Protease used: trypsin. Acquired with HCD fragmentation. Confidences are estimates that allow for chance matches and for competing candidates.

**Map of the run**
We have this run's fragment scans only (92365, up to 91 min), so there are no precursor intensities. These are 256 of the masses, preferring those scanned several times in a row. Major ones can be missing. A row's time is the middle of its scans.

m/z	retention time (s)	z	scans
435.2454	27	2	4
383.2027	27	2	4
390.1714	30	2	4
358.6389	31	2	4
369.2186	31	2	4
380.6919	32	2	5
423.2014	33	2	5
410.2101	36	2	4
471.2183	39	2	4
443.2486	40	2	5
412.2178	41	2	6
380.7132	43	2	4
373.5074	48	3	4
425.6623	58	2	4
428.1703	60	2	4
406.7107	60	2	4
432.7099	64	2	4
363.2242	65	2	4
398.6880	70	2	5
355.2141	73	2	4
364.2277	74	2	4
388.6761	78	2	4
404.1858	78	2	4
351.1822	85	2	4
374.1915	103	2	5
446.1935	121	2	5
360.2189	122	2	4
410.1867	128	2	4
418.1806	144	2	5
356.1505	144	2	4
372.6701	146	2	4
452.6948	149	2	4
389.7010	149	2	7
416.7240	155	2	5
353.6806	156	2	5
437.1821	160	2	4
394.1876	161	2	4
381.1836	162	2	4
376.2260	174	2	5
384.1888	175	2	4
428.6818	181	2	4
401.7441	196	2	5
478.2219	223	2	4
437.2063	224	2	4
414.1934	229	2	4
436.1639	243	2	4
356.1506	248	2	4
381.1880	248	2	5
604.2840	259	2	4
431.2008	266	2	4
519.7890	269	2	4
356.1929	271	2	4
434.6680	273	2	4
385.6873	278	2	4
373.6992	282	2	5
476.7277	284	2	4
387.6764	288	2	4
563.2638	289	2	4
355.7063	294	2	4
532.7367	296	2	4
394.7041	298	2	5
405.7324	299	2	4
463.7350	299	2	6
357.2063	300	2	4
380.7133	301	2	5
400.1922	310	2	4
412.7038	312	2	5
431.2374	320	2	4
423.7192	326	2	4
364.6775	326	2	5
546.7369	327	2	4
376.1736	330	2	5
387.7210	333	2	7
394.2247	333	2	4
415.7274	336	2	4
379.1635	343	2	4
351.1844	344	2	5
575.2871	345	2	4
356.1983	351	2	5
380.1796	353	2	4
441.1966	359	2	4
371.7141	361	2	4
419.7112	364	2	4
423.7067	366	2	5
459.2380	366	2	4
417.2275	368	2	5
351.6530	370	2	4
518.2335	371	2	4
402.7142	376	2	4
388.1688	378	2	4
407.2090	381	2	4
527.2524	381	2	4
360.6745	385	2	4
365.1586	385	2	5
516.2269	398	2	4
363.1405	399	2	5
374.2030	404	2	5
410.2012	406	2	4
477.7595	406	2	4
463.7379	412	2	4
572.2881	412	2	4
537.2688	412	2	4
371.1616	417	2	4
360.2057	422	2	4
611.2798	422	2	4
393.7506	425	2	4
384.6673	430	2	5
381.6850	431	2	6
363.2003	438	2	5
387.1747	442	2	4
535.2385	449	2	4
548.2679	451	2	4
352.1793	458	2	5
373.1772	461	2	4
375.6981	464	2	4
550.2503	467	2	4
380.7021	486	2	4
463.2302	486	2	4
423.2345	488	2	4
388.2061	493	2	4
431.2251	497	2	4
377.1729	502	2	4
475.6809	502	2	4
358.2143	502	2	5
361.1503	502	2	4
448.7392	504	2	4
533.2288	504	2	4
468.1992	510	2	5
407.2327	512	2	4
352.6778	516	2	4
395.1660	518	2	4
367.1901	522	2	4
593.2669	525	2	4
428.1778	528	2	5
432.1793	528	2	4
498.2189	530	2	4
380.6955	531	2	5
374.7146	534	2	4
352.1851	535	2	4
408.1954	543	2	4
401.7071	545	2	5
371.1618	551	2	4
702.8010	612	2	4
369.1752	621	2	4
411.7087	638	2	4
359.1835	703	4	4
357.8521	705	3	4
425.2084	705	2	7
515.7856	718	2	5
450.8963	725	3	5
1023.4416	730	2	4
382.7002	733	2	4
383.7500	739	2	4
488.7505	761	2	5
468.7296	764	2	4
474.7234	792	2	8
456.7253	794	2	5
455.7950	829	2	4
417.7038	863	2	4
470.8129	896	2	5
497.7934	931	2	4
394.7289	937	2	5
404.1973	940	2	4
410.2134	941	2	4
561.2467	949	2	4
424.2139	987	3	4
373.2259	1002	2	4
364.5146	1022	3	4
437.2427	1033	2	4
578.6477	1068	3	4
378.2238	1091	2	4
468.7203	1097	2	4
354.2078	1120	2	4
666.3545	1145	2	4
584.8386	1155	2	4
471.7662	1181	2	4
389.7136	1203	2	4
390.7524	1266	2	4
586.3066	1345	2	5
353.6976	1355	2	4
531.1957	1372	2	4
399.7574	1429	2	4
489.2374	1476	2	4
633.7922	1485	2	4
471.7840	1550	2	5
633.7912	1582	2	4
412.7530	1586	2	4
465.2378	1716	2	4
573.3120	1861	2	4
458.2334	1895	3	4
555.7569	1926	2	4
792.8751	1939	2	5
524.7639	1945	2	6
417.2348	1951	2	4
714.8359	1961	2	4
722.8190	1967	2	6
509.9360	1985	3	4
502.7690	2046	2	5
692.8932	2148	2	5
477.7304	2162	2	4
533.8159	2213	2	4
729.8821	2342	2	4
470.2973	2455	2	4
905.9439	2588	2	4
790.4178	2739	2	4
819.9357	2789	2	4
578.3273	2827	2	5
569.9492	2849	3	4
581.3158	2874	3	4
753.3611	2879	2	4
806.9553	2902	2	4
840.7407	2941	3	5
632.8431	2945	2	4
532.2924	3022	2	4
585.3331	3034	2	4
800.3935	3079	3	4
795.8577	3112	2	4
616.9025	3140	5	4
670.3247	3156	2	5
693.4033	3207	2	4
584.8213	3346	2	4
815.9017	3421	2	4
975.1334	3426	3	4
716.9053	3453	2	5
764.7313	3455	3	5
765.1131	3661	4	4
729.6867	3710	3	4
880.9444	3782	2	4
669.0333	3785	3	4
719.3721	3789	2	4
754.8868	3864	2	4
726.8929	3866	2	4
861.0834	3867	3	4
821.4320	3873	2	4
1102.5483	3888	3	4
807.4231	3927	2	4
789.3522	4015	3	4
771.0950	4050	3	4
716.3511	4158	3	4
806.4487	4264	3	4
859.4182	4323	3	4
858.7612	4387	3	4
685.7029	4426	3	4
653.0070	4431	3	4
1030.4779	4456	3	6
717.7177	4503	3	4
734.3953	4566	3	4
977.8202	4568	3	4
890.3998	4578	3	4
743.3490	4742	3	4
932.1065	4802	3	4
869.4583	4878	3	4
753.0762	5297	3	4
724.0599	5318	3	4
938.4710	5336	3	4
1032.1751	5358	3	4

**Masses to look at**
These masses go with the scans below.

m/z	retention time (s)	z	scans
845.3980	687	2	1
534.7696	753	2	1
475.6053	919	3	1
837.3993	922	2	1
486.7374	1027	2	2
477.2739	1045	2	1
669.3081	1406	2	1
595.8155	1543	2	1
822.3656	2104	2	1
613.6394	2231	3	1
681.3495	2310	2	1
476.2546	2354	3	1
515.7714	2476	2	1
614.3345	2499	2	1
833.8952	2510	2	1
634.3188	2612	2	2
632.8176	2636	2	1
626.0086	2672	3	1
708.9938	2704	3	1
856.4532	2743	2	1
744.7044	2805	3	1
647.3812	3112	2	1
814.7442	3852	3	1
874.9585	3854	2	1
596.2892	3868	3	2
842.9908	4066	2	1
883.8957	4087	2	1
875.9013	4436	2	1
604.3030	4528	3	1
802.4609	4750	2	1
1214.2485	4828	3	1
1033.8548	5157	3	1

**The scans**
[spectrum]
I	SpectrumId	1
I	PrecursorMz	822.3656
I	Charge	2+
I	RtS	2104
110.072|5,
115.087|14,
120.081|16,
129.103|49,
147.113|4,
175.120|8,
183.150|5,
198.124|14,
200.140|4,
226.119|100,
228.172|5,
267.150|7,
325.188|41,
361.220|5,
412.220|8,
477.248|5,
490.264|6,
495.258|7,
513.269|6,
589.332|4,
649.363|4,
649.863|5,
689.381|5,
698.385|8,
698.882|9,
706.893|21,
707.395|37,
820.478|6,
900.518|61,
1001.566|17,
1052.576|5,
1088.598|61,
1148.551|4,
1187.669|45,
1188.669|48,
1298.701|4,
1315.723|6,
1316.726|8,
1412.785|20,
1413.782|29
Best candidate: FFTSNYNEETYTK 0.60
Peaks accounted for: y1-18 129.103 | immonium F 120.081 | a2 267.150 | y1 147.113

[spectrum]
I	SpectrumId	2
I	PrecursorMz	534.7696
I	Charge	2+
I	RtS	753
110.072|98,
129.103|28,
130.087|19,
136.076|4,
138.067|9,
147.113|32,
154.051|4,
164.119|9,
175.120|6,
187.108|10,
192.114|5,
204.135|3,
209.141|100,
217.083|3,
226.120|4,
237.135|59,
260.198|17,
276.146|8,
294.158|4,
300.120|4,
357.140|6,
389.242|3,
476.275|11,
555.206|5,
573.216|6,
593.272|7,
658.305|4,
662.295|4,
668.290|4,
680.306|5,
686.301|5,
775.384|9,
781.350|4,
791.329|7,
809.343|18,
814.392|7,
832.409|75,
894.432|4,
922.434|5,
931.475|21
Best candidate: HVGPSDSELK 0.99
Peaks accounted for: a2 209.141 | immonium H 110.072 | y8 832.409 | b2 237.135 | y1 147.113 | y1-18 129.103 | y9 931.475 | y1-17 130.087 | b8 809.343 | y2 260.198 | y4 476.275 | y7 775.384 | b3-18 276.146 | b8-18 791.329 | b6 593.272 | y8-18 814.392 | internal GPSD 357.140 | b9 922.434 | b7 680.306 | b7-18 662.295 | a9 894.432 | internal PSD 300.120 | b3 294.158 | a8 781.350 | y3 389.242 | internal SE 217.083

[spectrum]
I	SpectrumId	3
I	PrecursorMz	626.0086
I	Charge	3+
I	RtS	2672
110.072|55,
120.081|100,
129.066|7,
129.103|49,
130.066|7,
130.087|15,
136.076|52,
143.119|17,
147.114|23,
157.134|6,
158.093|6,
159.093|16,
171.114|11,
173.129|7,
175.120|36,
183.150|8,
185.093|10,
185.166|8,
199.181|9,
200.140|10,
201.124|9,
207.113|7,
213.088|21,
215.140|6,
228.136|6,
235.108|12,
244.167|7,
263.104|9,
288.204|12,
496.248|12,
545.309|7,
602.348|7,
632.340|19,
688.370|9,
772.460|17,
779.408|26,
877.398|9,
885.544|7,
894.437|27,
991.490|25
Best candidate: ILHHTIGLPDFSQELR 0.75 or ILHHTIGIPDFSQELR 0.20
The I/L forms fit the peaks equally well.
Peaks accounted for (top candidate): immonium F 120.081 | immonium H 110.072 | y1 175.120 | y7 894.437 | y6 779.408 | y8 991.490 | internal PD 213.088 | y5 632.340 | internal IG-28 143.119 | b7 772.460 | y8^2+ 496.248 | internal FS 235.108 | y2 288.204 | internal IG 171.114 | internal PD-28 185.093 | internal DF 263.104 | y12^2+ 688.370 | a2 199.181 | b5 602.348 | y4 545.309 | b8 885.544 | internal FS-28 207.113 | y1-17 158.093 | internal TI 215.140

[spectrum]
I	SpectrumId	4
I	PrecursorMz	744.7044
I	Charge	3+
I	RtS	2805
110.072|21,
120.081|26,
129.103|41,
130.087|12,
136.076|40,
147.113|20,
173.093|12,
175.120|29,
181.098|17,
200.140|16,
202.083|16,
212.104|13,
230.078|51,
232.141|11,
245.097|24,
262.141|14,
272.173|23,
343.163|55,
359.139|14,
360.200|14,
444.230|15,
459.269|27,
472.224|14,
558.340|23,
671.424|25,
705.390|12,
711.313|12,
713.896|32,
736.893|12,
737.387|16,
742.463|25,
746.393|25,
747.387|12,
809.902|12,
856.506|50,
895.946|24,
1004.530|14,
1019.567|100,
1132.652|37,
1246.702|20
Best candidate: NDLVTAANSENVKDELSGLDK 0.90
Peaks accounted for: b3 343.163 | b2 230.078 | y1-18 129.103 | y17^2+ 895.946 | y1 147.113 | a2 202.083 | y9 1004.530 | y2 262.141 | y15^2+ 809.902 | y1-17 130.087

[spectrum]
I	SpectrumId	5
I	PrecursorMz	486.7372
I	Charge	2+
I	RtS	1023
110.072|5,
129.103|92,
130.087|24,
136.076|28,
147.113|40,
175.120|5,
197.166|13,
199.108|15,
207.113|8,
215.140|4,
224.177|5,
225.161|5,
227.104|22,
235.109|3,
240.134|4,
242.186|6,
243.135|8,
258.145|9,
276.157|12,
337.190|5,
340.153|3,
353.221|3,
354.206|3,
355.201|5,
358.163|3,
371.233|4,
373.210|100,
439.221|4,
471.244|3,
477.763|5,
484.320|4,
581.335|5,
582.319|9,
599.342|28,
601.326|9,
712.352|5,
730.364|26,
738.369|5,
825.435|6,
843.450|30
Best candidate: YAAEVYEK 0.99
Peaks accounted for: y1-18 129.103 | y1 147.113 | immonium Y 136.076 | y1-17 130.087 | y2 276.157 | y2-18 258.145 | a2 207.113 | y6 738.369 | y3 439.221 | b2 235.109

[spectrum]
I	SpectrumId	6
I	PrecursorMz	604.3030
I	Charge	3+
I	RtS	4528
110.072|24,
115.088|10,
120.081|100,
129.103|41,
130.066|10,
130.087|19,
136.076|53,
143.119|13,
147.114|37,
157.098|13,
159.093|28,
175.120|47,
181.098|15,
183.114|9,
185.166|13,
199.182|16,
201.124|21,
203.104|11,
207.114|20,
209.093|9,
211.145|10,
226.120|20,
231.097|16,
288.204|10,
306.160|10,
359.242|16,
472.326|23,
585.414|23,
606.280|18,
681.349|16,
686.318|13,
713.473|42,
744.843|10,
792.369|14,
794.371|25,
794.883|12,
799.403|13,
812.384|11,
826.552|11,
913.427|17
Best candidate: EPPQSFLVTMEEYIK 0.90
Peaks accounted for: immonium F 120.081 | immonium Y 136.076 | y1-18 129.103 | y1 147.114 | y1-17 130.087 | y5 681.349 | b7 799.403 | b6 686.318 | y6 812.384 | b2-18 209.093

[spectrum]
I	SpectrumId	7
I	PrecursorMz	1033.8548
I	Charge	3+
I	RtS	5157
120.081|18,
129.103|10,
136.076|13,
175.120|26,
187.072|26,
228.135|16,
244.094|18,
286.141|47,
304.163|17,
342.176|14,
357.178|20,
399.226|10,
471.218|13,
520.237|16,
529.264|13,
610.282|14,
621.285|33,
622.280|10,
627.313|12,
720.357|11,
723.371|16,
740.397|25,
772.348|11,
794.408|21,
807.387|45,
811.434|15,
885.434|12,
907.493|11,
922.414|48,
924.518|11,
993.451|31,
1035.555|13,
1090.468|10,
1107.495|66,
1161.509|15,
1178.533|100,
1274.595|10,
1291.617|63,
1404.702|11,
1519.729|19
Best candidate: DAVLNNLALSDVNLQDIIANADSVTSEER 0.99
Peaks accounted for: y11 1178.533 | y10 1107.495 | y12 1291.617 | y8 922.414 | b3 286.141 | y7 807.387 | y5 621.285 | y9 993.451 | y1 175.120 | b2 187.072 | b7 740.397 | b8-17 794.408 | internal LQD 357.178 | y14 1519.729 | internal QD 244.094 | y2 304.163 | b7-17 723.371 | internal LN 228.135 | y4 520.237 | b8 811.434 | y11-17 1161.509 | internal LNN 342.176 | b6-17 610.282 | internal NLQD 471.218 | b6 627.313 | y6 720.357 | b9 924.518 | y13 1404.702 | b9-17 907.493 | b4 399.226 | y12-17 1274.595 | y10-17 1090.468

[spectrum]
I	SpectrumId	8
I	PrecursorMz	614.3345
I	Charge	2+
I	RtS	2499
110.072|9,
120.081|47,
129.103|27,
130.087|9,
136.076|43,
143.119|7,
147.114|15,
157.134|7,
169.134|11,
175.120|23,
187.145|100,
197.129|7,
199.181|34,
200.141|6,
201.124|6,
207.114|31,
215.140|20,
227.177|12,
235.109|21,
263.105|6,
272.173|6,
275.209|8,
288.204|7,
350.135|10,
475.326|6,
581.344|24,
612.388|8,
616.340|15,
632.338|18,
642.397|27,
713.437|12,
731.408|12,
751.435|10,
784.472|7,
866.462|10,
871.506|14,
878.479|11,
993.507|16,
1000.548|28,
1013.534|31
Best candidate: TIFDFESIKK 0.99
Peaks accounted for: a2 187.145 | immonium F 120.081 | y8 1013.534 | y1-18 129.103 | b2 215.140 | y1 147.114 | y6 751.435 | y7 866.462 | y1-17 130.087 | y2 275.209 | b2-18 197.129 | y4 475.326
Looks chimeric with: AYDFVSQEIR [z=2] - y1 175.120 | b2 235.109 | y2 288.204 | b3 350.135 | y5 632.338 | y6 731.408 | y7 878.479 | y8 993.507

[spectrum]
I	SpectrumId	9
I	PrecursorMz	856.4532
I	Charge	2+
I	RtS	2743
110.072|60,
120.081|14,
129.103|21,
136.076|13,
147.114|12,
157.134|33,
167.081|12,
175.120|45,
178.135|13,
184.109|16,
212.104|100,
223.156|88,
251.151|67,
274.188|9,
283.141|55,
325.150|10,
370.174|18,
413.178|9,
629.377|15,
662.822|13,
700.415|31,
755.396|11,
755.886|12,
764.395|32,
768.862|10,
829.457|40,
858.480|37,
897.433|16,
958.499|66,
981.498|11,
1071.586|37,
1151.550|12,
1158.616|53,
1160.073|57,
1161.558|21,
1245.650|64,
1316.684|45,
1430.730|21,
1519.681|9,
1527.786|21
Best candidate: AIPNASSLEEANQIVR 0.99
Peaks accounted for: internal PN 212.104 | y8 958.499 | y11 1245.650 | internal PNA 283.141 | y10 1158.616 | y1 175.120 | y12 1316.684 | y7 829.457 | y9 1071.586 | a2 157.134 | y14^2+ 764.395 | y6 700.415 | y14 1527.786 | y13 1430.730 | internal PNAS 370.174 | internal PN-28 184.109 | y5 629.377 | y14-17^2+ 755.886 | y14-18^2+ 755.396 | y2 274.188

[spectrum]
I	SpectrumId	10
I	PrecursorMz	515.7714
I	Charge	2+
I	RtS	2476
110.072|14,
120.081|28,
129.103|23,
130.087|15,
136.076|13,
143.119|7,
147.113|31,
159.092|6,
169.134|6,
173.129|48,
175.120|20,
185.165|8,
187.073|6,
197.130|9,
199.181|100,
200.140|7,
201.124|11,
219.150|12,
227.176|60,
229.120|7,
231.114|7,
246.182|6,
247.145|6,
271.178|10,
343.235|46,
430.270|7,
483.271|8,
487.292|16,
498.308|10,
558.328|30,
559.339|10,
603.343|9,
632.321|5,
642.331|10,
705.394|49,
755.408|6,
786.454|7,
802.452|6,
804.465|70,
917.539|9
Best candidate: QFLFNAYK 0.90
Peaks accounted for: y1 147.113 | immonium F 120.081 | y1-18 129.103 | y1-17 130.087 | immonium Y 136.076 | y5 642.331 | y6 755.408 | b5-18 632.321
Looks chimeric with: IIVFAGSPVK [z=2] - b2 227.176 | y2 246.182 | y3 343.235 | y6 558.328 | y7 705.394 | y8 804.465 | y9 917.539

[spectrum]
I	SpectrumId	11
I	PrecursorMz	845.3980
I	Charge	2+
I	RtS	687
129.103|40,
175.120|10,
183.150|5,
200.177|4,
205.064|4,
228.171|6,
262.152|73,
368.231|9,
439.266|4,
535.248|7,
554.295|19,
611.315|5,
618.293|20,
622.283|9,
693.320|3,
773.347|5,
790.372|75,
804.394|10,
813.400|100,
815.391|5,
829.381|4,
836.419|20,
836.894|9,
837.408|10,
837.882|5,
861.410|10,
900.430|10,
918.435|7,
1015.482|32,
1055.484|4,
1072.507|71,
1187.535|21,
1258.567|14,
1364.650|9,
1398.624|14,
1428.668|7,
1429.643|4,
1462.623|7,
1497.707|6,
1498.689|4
Best candidate: KVGM[Oxidation]ADGPGAPASGTDSR 0.99
Peaks accounted for: parent-64^2+ 813.400 | y8 790.372 | y2 262.152 | y12 1072.507 | y11 1015.482 | y13 1187.535 | b6 618.293 | b6-64 554.295 | y14 1258.567 | y16-64 1398.624 | y1 175.120 | b10 900.430 | y9 861.410 | b4-64 368.231 | b16-64 1364.650 | y6 622.283 | parent-17^2+ 836.894 | y16 1462.623 | y10 918.435 | y5 535.248 | b2 228.171 | y17-64 1497.707 | y8-17 773.347 | b7-64 611.315 | b5-64 439.266 | a2 200.177 | internal GM[Oxidation] 205.064 | y12-17 1055.484 | b9 829.381 | y7 693.320

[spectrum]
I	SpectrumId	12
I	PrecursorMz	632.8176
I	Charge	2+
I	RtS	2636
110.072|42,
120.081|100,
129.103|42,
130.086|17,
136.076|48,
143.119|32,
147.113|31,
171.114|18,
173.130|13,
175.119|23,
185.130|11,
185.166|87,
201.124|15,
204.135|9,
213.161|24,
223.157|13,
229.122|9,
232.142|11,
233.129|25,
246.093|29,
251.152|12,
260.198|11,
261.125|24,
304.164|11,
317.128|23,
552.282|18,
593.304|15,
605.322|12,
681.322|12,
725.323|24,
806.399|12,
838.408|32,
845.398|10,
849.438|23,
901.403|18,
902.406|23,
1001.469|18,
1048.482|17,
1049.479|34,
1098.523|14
Best candidate: MNAVMLTEDIK 0.99
Peaks accounted for: y1-18 129.103 | y1 147.113 | b2 246.093 | b3 317.128 | y7 849.438 | y1-17 130.086 | y5 605.322 | y2 260.198

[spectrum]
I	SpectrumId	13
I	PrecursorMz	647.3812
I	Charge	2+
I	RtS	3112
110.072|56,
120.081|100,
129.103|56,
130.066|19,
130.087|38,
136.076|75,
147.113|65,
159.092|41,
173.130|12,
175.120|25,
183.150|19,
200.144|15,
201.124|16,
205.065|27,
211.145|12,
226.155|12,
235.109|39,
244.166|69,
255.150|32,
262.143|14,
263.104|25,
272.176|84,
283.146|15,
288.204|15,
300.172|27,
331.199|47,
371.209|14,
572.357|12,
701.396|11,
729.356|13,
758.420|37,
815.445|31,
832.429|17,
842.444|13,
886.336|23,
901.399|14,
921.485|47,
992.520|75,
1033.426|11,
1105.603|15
Best candidate: HPLEPYLALLK 0.60
Peaks accounted for: immonium Y 136.076 | y1 147.113 | immonium H 110.072 | y1-18 129.103 | b8 921.485 | y1-17 130.087 | b7-18 832.429
Looks chimeric with: WLAYGEIINGR [z=2] - y1 175.120 | b2 300.172 | b3 371.209 | y6 701.396 | y7 758.420 | y9 992.520 | y10 1105.603

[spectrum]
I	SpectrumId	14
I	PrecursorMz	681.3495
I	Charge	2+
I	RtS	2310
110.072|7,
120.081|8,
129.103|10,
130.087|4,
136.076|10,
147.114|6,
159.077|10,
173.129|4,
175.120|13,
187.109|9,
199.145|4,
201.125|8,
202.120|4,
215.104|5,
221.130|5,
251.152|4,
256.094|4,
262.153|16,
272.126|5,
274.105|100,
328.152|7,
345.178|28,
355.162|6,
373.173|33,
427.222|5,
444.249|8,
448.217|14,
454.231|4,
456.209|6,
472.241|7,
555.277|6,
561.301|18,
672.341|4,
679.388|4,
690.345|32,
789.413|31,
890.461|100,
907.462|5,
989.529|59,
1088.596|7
Best candidate: TGDVVTVELGESR 0.75 or TGDVVTVEIGESR 0.20
The I/L forms fit the peaks equally well.
Peaks accounted for (top candidate): y8 890.461 | b3 274.105 | y9 989.529 | b4 373.173 | y6 690.345 | y7 789.413 | a4 345.178 | y5 561.301 | y2 262.153 | y4 448.217 | y1 175.120 | b2 159.077 | internal DV-28 187.109 | internal VT 201.125 | a5 444.249 | y10 1088.596 | b5 472.241 | b6-18 555.277 | b4-18 355.162 | internal DV 215.104 | internal GDV 272.126 | b5-18 454.231 | internal VV 199.145 | b3-18 256.094 | internal VT-28 173.129 | parent-18^2+ 672.341

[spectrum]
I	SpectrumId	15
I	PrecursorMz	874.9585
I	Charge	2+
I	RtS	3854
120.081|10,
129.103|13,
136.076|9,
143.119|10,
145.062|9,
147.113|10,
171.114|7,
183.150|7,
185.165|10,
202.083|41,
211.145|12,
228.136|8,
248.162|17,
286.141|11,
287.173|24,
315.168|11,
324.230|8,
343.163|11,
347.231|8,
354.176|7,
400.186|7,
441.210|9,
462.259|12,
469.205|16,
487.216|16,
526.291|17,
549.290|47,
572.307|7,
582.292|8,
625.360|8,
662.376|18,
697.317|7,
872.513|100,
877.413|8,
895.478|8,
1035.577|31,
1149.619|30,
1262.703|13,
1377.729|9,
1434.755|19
Best candidate: SGGLGDLNYPLISDVTK 0.99
Peaks accounted for: y8 872.513 | y5 549.290 | b3 202.083 | y9 1035.577 | y10 1149.619 | a4 287.173 | y13 1434.755 | y6 662.376 | y2 248.162 | internal PLISD 526.291 | b6-18 469.205 | b6 487.216 | y1-18 129.103 | y11 1262.703 | internal PL 211.145 | y4 462.259 | b4 315.168 | internal DLN 343.163 | internal LGD 286.141 | y1 147.113 | internal GL-28 143.119 | b2 145.062 | y12 1377.729 | immonium Y 136.076 | y3 347.231 | b7-18 582.292 | internal LN 228.136 | internal PLISDV 625.360 | b9 877.413 | internal PLI 324.230 | internal GL 171.114 | internal GDLN 400.186 | b8-17 697.317 | internal PL-28 183.150 | b5-18 354.176

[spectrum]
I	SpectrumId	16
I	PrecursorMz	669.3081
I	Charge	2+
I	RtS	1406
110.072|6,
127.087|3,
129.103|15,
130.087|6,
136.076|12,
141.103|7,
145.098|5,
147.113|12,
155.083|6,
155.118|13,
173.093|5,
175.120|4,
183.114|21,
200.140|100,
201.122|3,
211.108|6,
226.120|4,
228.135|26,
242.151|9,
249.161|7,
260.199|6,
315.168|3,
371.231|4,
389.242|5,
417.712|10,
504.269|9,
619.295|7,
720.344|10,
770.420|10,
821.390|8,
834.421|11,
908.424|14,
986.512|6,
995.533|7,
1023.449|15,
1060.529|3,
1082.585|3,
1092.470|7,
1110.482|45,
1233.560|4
Best candidate: NLSDSTTDDELK 0.99
Peaks accounted for: a2 200.140 | y10 1110.482 | b2 228.135 | internal LS-18 183.114 | y9 1023.449 | y1-18 129.103 | y8 908.424 | y1 147.113 | y6 720.344 | y4 504.269 | y7 821.390 | y5 619.295 | y10-18 1092.470 | b2-17 211.108 | y2 260.199 | y1-17 130.087 | y3 389.242 | y3-18 371.231 | b3 315.168 | internal LS 201.122

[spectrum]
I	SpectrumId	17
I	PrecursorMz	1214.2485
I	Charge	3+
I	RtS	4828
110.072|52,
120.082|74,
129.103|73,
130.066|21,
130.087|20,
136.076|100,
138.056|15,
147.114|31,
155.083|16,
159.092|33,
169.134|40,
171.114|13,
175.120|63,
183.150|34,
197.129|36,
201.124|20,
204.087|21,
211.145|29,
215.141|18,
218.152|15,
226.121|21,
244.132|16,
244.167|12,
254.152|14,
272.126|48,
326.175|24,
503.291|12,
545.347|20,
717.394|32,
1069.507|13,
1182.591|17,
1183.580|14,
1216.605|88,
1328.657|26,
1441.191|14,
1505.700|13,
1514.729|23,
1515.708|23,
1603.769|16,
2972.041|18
Best candidate: GDVYPVESSDDISVQVLDAHWGYLYDGDLSGLR 0.90
Peaks accounted for: immonium Y 136.076 | y1 175.120 | immonium H 110.072 | b3 272.126 | immonium W 159.092 | y7 717.394 | y12 1328.657 | internal PVE 326.175 | y13 1514.729 | y5 545.347 | y21^2+ 1182.591 | y29^2+ 1603.769 | a3 244.132 | y26^2+ 1441.191 | y27^2+ 1505.700

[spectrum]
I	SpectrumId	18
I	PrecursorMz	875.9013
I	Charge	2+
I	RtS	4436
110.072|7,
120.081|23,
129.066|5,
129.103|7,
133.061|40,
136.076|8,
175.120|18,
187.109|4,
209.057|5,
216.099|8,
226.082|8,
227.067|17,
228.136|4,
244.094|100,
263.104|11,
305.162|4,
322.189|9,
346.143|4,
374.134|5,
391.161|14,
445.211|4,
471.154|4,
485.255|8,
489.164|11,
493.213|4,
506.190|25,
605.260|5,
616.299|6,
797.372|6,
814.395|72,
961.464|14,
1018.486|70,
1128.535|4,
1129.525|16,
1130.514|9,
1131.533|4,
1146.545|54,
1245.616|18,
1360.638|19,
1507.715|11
Best candidate: DQFDVQGFPTMYFR 0.99
Peaks accounted for: b2 244.094 | y6 814.395 | y8 1018.486 | y9 1146.545 | b4 506.190 | immonium F 120.081 | y11 1360.638 | y10 1245.616 | y1 175.120 | b2-17 227.067 | y9-17 1129.525 | y7 961.464 | b3 391.161 | b4-17 489.164 | internal FD 263.104 | y12 1507.715 | y2 322.189 | immonium Y 136.076 | b2-18 226.082 | a2 216.099 | y3 485.255 | y6-17 797.372 | y4 616.299 | b3-17 374.134 | b5 605.260 | internal VQ 228.136 | y9-18 1128.535 | y2-17 305.162 | internal PTMY 493.213

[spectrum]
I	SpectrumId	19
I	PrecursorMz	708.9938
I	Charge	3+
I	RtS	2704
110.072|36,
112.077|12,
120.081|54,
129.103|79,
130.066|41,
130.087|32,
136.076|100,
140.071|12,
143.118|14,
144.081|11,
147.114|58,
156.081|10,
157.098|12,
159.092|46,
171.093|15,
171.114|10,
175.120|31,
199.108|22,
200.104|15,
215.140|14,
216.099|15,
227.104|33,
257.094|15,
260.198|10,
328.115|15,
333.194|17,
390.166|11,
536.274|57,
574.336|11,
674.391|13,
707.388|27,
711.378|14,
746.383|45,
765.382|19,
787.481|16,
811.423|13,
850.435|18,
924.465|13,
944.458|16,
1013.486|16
Best candidate: TNQAGVDPDDVYSQVPYEK 0.90
Peaks accounted for: immonium Y 136.076 | y1-18 129.103 | y1 147.114 | y4 536.274 | y1-17 130.087 | y7 850.435 | internal DPD 328.115 | b2 216.099 | internal PYE 390.166

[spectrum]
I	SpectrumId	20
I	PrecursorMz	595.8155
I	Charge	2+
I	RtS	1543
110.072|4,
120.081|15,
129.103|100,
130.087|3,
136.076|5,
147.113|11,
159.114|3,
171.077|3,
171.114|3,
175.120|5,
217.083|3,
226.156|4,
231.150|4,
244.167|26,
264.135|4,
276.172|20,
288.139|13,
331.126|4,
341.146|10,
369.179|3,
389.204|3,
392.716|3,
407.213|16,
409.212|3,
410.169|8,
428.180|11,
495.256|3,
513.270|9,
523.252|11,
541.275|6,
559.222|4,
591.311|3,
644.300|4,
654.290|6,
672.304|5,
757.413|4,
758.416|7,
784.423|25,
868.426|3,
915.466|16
Best candidate: FKMPENSIPK 0.90
Peaks accounted for: y1-18 129.103 | y2 244.167 | y7 784.423 | b2 276.172 | b3 407.213 | y8 915.466 | immonium F 120.081 | internal PENS 428.180 | y1 147.113 | internal PEN 341.146 | internal ENS 331.126 | y2-18 226.156 | y1-17 130.087 | b3-18 389.204 | y7^2+ 392.716

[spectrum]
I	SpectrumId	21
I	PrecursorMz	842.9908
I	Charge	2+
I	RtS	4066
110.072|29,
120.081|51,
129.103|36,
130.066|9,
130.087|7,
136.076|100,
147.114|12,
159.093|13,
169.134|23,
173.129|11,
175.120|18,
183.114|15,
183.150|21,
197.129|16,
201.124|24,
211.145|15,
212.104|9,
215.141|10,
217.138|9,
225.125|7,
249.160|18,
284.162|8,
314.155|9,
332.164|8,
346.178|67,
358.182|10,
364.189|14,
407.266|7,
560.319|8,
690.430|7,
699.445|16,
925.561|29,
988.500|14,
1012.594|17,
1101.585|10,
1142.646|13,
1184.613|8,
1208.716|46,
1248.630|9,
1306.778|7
Best candidate: VTYIPVSPPLVVAMAK 0.90
Peaks accounted for: immonium Y 136.076 | b3-18 346.178 | y12 1208.716 | y1-18 129.103 | y9 925.561 | b2 201.124 | internal PV-28 169.134 | internal IP-28 183.150 | y10 1012.594 | internal PV 197.129 | internal IP 211.145 | b2-18 183.114 | b3 364.189 | y1 147.114 | a2 173.129 | internal PVS 284.162 | y3-17 332.164 | internal PPLV 407.266 | y1-17 130.087

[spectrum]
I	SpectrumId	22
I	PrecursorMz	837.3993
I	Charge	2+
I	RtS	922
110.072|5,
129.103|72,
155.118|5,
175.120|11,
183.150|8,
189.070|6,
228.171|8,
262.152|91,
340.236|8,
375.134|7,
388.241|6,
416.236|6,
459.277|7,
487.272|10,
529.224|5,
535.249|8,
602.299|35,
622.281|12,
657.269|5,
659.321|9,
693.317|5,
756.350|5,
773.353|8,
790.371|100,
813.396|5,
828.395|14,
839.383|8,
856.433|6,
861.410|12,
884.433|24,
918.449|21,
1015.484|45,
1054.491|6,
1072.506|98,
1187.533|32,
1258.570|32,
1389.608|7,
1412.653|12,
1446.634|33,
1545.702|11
Against scan 11, the neutral mass is about 16.00 Da lighter. Shared peaks include scan 11's y6, y7, y8, y9, y11, y12, y13 and y14. Shifted by that mass: scan 11's b6 to 602.299, b9 to 813.396, b10 to 884.433, y16 to 1446.634.
Best candidate: KVGMADGPGAPASGTDSR 0.99
Peaks accounted for: y8 790.371 | y12 1072.506 | y2 262.152 | y11 1015.484 | b6 602.299 | y16 1446.634 | y13 1187.533 | y14 1258.570 | b10 884.433 | parent-18^2+ 828.395 | y6 622.281 | y9 861.410 | b16 1412.653 | y17 1545.702 | y1 175.120 | b5 487.272 | b7 659.321 | y5 535.249 | b2 228.171 | y17^2+ 773.353 | y15 1389.608 | a5 459.277 | internal GMAD 375.134 | a10 856.433 | internal GM 189.070 | b4 416.236 | y12-18 1054.491 | a4 388.241 | b9 813.396 | y7 693.317 | internal PASGTD 529.224

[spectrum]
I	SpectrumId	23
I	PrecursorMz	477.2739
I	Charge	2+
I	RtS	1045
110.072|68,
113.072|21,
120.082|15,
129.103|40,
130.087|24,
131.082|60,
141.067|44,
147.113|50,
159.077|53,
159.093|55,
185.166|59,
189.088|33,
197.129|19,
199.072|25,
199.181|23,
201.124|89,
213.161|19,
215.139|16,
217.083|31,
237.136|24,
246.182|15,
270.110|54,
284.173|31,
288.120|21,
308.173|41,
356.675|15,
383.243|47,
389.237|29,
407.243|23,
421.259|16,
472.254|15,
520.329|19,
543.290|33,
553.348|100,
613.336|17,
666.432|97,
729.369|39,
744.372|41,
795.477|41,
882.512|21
Best candidate: ASELGLHVK 0.99
Peaks accounted for: y5 553.348 | y6 666.432 | immonium H 110.072 | a2 131.082 | b3-18 270.110 | b2 159.077 | y1 147.113 | y3 383.243 | b2-18 141.067 | internal GLH 308.173 | y7 795.477 | y1-18 129.103 | internal SE-28 189.088 | internal SE 217.083 | y7-18^2+ 389.237 | internal SE-18 199.072 | y1-17 130.087 | internal HV 237.136 | internal GLHV 407.243 | b3 288.120 | y8 882.512 | internal LGLH 421.259 | y2 246.182

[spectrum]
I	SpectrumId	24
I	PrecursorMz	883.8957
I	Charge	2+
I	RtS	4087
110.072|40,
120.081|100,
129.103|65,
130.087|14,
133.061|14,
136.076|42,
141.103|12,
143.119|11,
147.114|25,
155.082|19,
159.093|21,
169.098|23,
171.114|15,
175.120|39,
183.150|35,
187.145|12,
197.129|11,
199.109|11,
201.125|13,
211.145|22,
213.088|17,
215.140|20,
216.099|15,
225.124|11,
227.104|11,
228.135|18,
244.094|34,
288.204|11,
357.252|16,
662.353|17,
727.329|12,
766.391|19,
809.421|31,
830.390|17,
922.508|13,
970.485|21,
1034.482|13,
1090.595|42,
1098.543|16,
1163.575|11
Compared with scan 18, this peptide measures about 15.99 Da heavier. Recurring here: that scan's b2 and y1. Moved by the same mass: scan 18's y6 to 830.390, y8 to 1034.482.
Best candidate: DQFDVQGFPTM[Oxidation]YFR 0.90
Peaks accounted for: immonium F 120.081 | immonium Y 136.076 | y1 175.120 | b2 244.094 | y8-64 970.485 | y6-64 766.391 | y6 830.390 | y9-64 1098.543 | a2 216.099 | y8 1034.482

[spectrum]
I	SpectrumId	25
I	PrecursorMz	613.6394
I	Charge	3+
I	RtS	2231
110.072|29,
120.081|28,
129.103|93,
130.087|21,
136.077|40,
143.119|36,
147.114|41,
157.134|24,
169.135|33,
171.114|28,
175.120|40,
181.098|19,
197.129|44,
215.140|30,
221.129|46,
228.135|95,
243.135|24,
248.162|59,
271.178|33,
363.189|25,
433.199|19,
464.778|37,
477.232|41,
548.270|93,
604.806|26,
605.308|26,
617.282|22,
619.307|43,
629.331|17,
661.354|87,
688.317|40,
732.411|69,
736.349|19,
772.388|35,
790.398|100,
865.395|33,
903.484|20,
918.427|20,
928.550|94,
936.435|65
Best candidate: TFKTEEEAIELANDTK 0.99
Peaks accounted for: y7 790.398 | y1-18 129.103 | y5 548.270 | y6 661.354 | b8 936.435 | y2 248.162 | a2 221.129 | y4 477.232 | y1 147.114 | y7-18 772.388 | b7 865.395 | internal IE-28 215.140 | immonium F 120.081 | y3 363.189 | internal IE 243.135 | y1-17 130.087 | b8-18 918.427 | y8 903.484 | b6 736.349 | b7^2+ 433.199

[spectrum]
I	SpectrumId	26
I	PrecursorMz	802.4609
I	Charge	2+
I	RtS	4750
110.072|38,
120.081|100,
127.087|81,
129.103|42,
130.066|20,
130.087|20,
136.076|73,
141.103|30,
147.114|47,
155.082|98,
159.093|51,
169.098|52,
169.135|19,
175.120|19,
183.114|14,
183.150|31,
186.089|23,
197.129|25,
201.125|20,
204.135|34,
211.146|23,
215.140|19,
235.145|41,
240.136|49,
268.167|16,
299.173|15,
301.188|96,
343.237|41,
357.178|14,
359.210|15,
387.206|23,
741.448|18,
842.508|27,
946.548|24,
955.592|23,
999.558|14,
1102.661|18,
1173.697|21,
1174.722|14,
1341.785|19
Best candidate: YVPAAFLTGLLDPVK 0.99
Peaks accounted for: immonium F 120.081 | immonium Y 136.076 | internal PAA 240.136 | y1 147.114 | y1-18 129.103 | y3 343.237 | a2 235.145 | y8 842.508 | y9 955.592 | internal PAAF 387.206 | y11 1173.697 | y1-17 130.087 | y13 1341.785 | y7 741.448 | y10 1102.661 | internal VPA 268.167

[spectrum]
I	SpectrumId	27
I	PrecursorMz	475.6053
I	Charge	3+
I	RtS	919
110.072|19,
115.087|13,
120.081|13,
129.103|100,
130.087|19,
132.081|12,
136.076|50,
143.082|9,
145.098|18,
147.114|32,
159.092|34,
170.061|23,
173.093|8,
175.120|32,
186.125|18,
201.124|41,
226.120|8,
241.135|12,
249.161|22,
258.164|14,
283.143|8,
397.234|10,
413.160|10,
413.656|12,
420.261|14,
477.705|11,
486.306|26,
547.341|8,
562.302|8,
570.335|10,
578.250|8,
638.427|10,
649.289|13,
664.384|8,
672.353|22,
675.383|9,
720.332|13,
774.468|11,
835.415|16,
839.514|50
Best candidate: WVDGKPQKPTIR 0.90
Peaks accounted for: y7 839.514 | immonium W 159.092 | y1 175.120 | y4 486.306 | y3-18^2+ 186.125 | a2 258.164 | y7^2+ 420.261 | y10^2+ 570.335

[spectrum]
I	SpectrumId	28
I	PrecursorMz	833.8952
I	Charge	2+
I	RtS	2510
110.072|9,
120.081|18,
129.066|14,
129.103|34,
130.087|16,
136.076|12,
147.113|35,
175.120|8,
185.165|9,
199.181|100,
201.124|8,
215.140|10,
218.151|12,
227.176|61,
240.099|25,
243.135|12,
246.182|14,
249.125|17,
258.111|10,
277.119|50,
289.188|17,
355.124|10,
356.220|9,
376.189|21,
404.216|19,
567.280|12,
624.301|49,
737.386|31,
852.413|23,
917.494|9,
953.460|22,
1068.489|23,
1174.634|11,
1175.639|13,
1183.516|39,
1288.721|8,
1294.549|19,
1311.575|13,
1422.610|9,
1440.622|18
Best candidate: LLEQDDTDLGYDAAK 0.99
Peaks accounted for: a2 199.181 | b2 227.176 | y6 624.301 | y11 1183.516 | y1 147.113 | y1-18 129.103 | y7 737.386 | internal EQ-18 240.099 | y10 1068.489 | y8 852.413 | y9 953.460 | y4 404.216 | y12-17 1294.549 | y13 1440.622 | y3 289.188 | y1-17 130.087 | y12 1311.575 | internal LE 243.135 | immonium Y 136.076 | y2 218.151 | y5 567.280 | internal EQ 258.111 | internal LE-28 215.140 | b3 356.220 | y13-18 1422.610 | y2-17 201.124

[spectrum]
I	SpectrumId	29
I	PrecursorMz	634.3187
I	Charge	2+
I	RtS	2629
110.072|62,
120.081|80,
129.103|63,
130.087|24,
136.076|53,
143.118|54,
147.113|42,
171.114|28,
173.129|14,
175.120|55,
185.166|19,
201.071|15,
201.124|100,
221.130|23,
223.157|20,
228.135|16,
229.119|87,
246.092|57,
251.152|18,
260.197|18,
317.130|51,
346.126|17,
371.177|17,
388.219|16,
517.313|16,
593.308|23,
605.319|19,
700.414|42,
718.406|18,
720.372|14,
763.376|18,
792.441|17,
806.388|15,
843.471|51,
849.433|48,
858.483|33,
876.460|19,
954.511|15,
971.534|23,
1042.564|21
Best candidate: MNAVMLTEDIK with an M+3 precursor 0.90
Peaks accounted for: y1-18 129.103 | b2 246.092 | b3 317.130 | y7 849.433 | y1 147.113 | y1-17 130.087 | y5 605.319 | y2 260.197 | y6 718.406 | internal TED 346.126

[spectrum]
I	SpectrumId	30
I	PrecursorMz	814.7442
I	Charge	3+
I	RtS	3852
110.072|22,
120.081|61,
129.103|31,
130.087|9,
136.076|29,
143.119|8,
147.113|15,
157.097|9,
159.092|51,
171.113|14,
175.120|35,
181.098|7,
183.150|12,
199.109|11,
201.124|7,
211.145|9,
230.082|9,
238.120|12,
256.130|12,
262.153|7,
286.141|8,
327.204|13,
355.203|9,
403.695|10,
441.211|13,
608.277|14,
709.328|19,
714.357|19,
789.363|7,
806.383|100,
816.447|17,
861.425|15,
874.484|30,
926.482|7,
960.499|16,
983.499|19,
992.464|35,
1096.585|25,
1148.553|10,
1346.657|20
Best candidate: TTHTPQFLGLPTGVWPTGGGFDR 0.90
Peaks accounted for: y8 806.383 | immonium F 120.081 | immonium W 159.092 | y9 992.464 | y1 175.120 | internal GV-28 129.103 | b10 1096.585 | immonium H 110.072 | y13 1346.657 | b9 983.499 | y7 709.328 | y6 608.277 | internal LG 171.113 | b4 441.211 | internal PTG-18 238.120 | internal PTG 256.130 | internal LP-28 183.150 | internal TP 199.109 | y8^2+ 403.695 | y11 1148.553 | internal LP 211.145 | internal GV 157.097 | internal LG-28 143.119 | b8 926.482 | internal TP-18 181.098 | y8-17 789.363

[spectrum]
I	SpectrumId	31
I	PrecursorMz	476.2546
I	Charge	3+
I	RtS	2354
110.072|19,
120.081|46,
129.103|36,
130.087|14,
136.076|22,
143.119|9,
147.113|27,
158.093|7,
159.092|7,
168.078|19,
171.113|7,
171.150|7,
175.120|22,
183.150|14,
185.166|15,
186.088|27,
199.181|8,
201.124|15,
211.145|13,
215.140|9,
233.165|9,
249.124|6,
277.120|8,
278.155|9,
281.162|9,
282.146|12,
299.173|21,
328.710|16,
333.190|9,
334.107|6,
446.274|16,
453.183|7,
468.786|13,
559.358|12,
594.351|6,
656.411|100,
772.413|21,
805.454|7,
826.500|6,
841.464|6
Best candidate: QFHGIPNEILMK 0.60
Peaks accounted for: immonium F 120.081 | y1-18 129.103 | y1 147.113 | immonium H 110.072 | y1-17 130.087 | y2 278.155 | b4-17 453.183

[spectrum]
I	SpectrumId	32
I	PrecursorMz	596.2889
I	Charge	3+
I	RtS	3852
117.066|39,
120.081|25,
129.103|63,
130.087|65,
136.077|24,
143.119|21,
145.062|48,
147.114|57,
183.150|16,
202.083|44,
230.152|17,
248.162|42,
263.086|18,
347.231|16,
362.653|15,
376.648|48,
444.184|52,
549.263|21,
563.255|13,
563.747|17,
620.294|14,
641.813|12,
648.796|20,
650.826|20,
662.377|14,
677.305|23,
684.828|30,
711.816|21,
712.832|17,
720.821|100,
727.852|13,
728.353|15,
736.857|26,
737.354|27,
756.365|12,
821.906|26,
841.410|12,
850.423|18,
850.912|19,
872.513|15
Relative to scan 15, this peptide measures about 37.94 Da heavier. Shared peaks include that scan's b2, b3, y1, y2, y3, y6 and y8.
Best candidate: SGGLGDLNYPLISDVTK and a calcium ion in place of two protons (+37.947 Da), position not fixed by the fragments 0.90
Peaks accounted for: y1-17 130.087 | y1-18 129.103 | y1 147.114 | b2 145.062 | b3 202.083 | y2 248.162 | a2 117.066 | y13^2+ 13C 737.354 | y13^2+ 736.857 | y15^2+ 821.906 | immonium Y 136.077 | y16^2+ 850.423 | y2-18 230.152 | y3 347.231 | y13-18^2+ 13C 728.353 | y8 872.513 | y6 662.377 | y13-18^2+ 727.852 | y16-18^2+ 841.410

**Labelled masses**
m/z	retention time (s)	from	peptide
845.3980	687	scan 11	KVGM[Oxidation]ADGPGAPASGTDSR
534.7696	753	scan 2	HVGPSDSELK
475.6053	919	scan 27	WVDGKPQKPTIR
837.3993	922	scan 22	KVGMADGPGAPASGTDSR
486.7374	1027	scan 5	YAAEVYEK
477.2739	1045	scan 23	ASELGLHVK
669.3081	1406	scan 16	NLSDSTTDDELK
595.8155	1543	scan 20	FKMPENSIPK
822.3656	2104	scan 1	FFTSNYNEETYTK (uncertain)
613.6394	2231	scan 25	TFKTEEEAIELANDTK
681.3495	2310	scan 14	TGDVVTVELGESR (I or L uncertain)
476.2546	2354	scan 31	QFHGIPNEILMK (uncertain)
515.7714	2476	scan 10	QFLFNAYK
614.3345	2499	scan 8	TIFDFESIKK
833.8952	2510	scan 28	LLEQDDTDLGYDAAK
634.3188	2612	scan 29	MNAVMLTEDIK with an M+3 precursor
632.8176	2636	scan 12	MNAVMLTEDIK
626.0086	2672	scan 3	ILHHTIGLPDFSQELR (I or L uncertain)
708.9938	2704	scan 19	TNQAGVDPDDVYSQVPYEK
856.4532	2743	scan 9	AIPNASSLEEANQIVR
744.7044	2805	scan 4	NDLVTAANSENVKDELSGLDK
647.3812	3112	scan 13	HPLEPYLALLK (uncertain)
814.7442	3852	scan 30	TTHTPQFLGLPTGVWPTGGGFDR
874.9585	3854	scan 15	SGGLGDLNYPLISDVTK
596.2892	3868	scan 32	SGGLGDLNYPLISDVTK with a calcium ion in place of two protons (+37.947 Da); the site is not settled
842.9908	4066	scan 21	VTYIPVSPPLVVAMAK
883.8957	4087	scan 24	DQFDVQGFPTM[Oxidation]YFR
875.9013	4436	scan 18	DQFDVQGFPTMYFR
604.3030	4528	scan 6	EPPQSFLVTMEEYIK
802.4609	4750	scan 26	YVPAAFLTGLLDPVK
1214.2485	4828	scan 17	GDVYPVESSDDISVQVLDAHWGYLYDGDLSGLR
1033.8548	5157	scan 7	DAVLNNLALSDVNLQDIIANADSVTSEER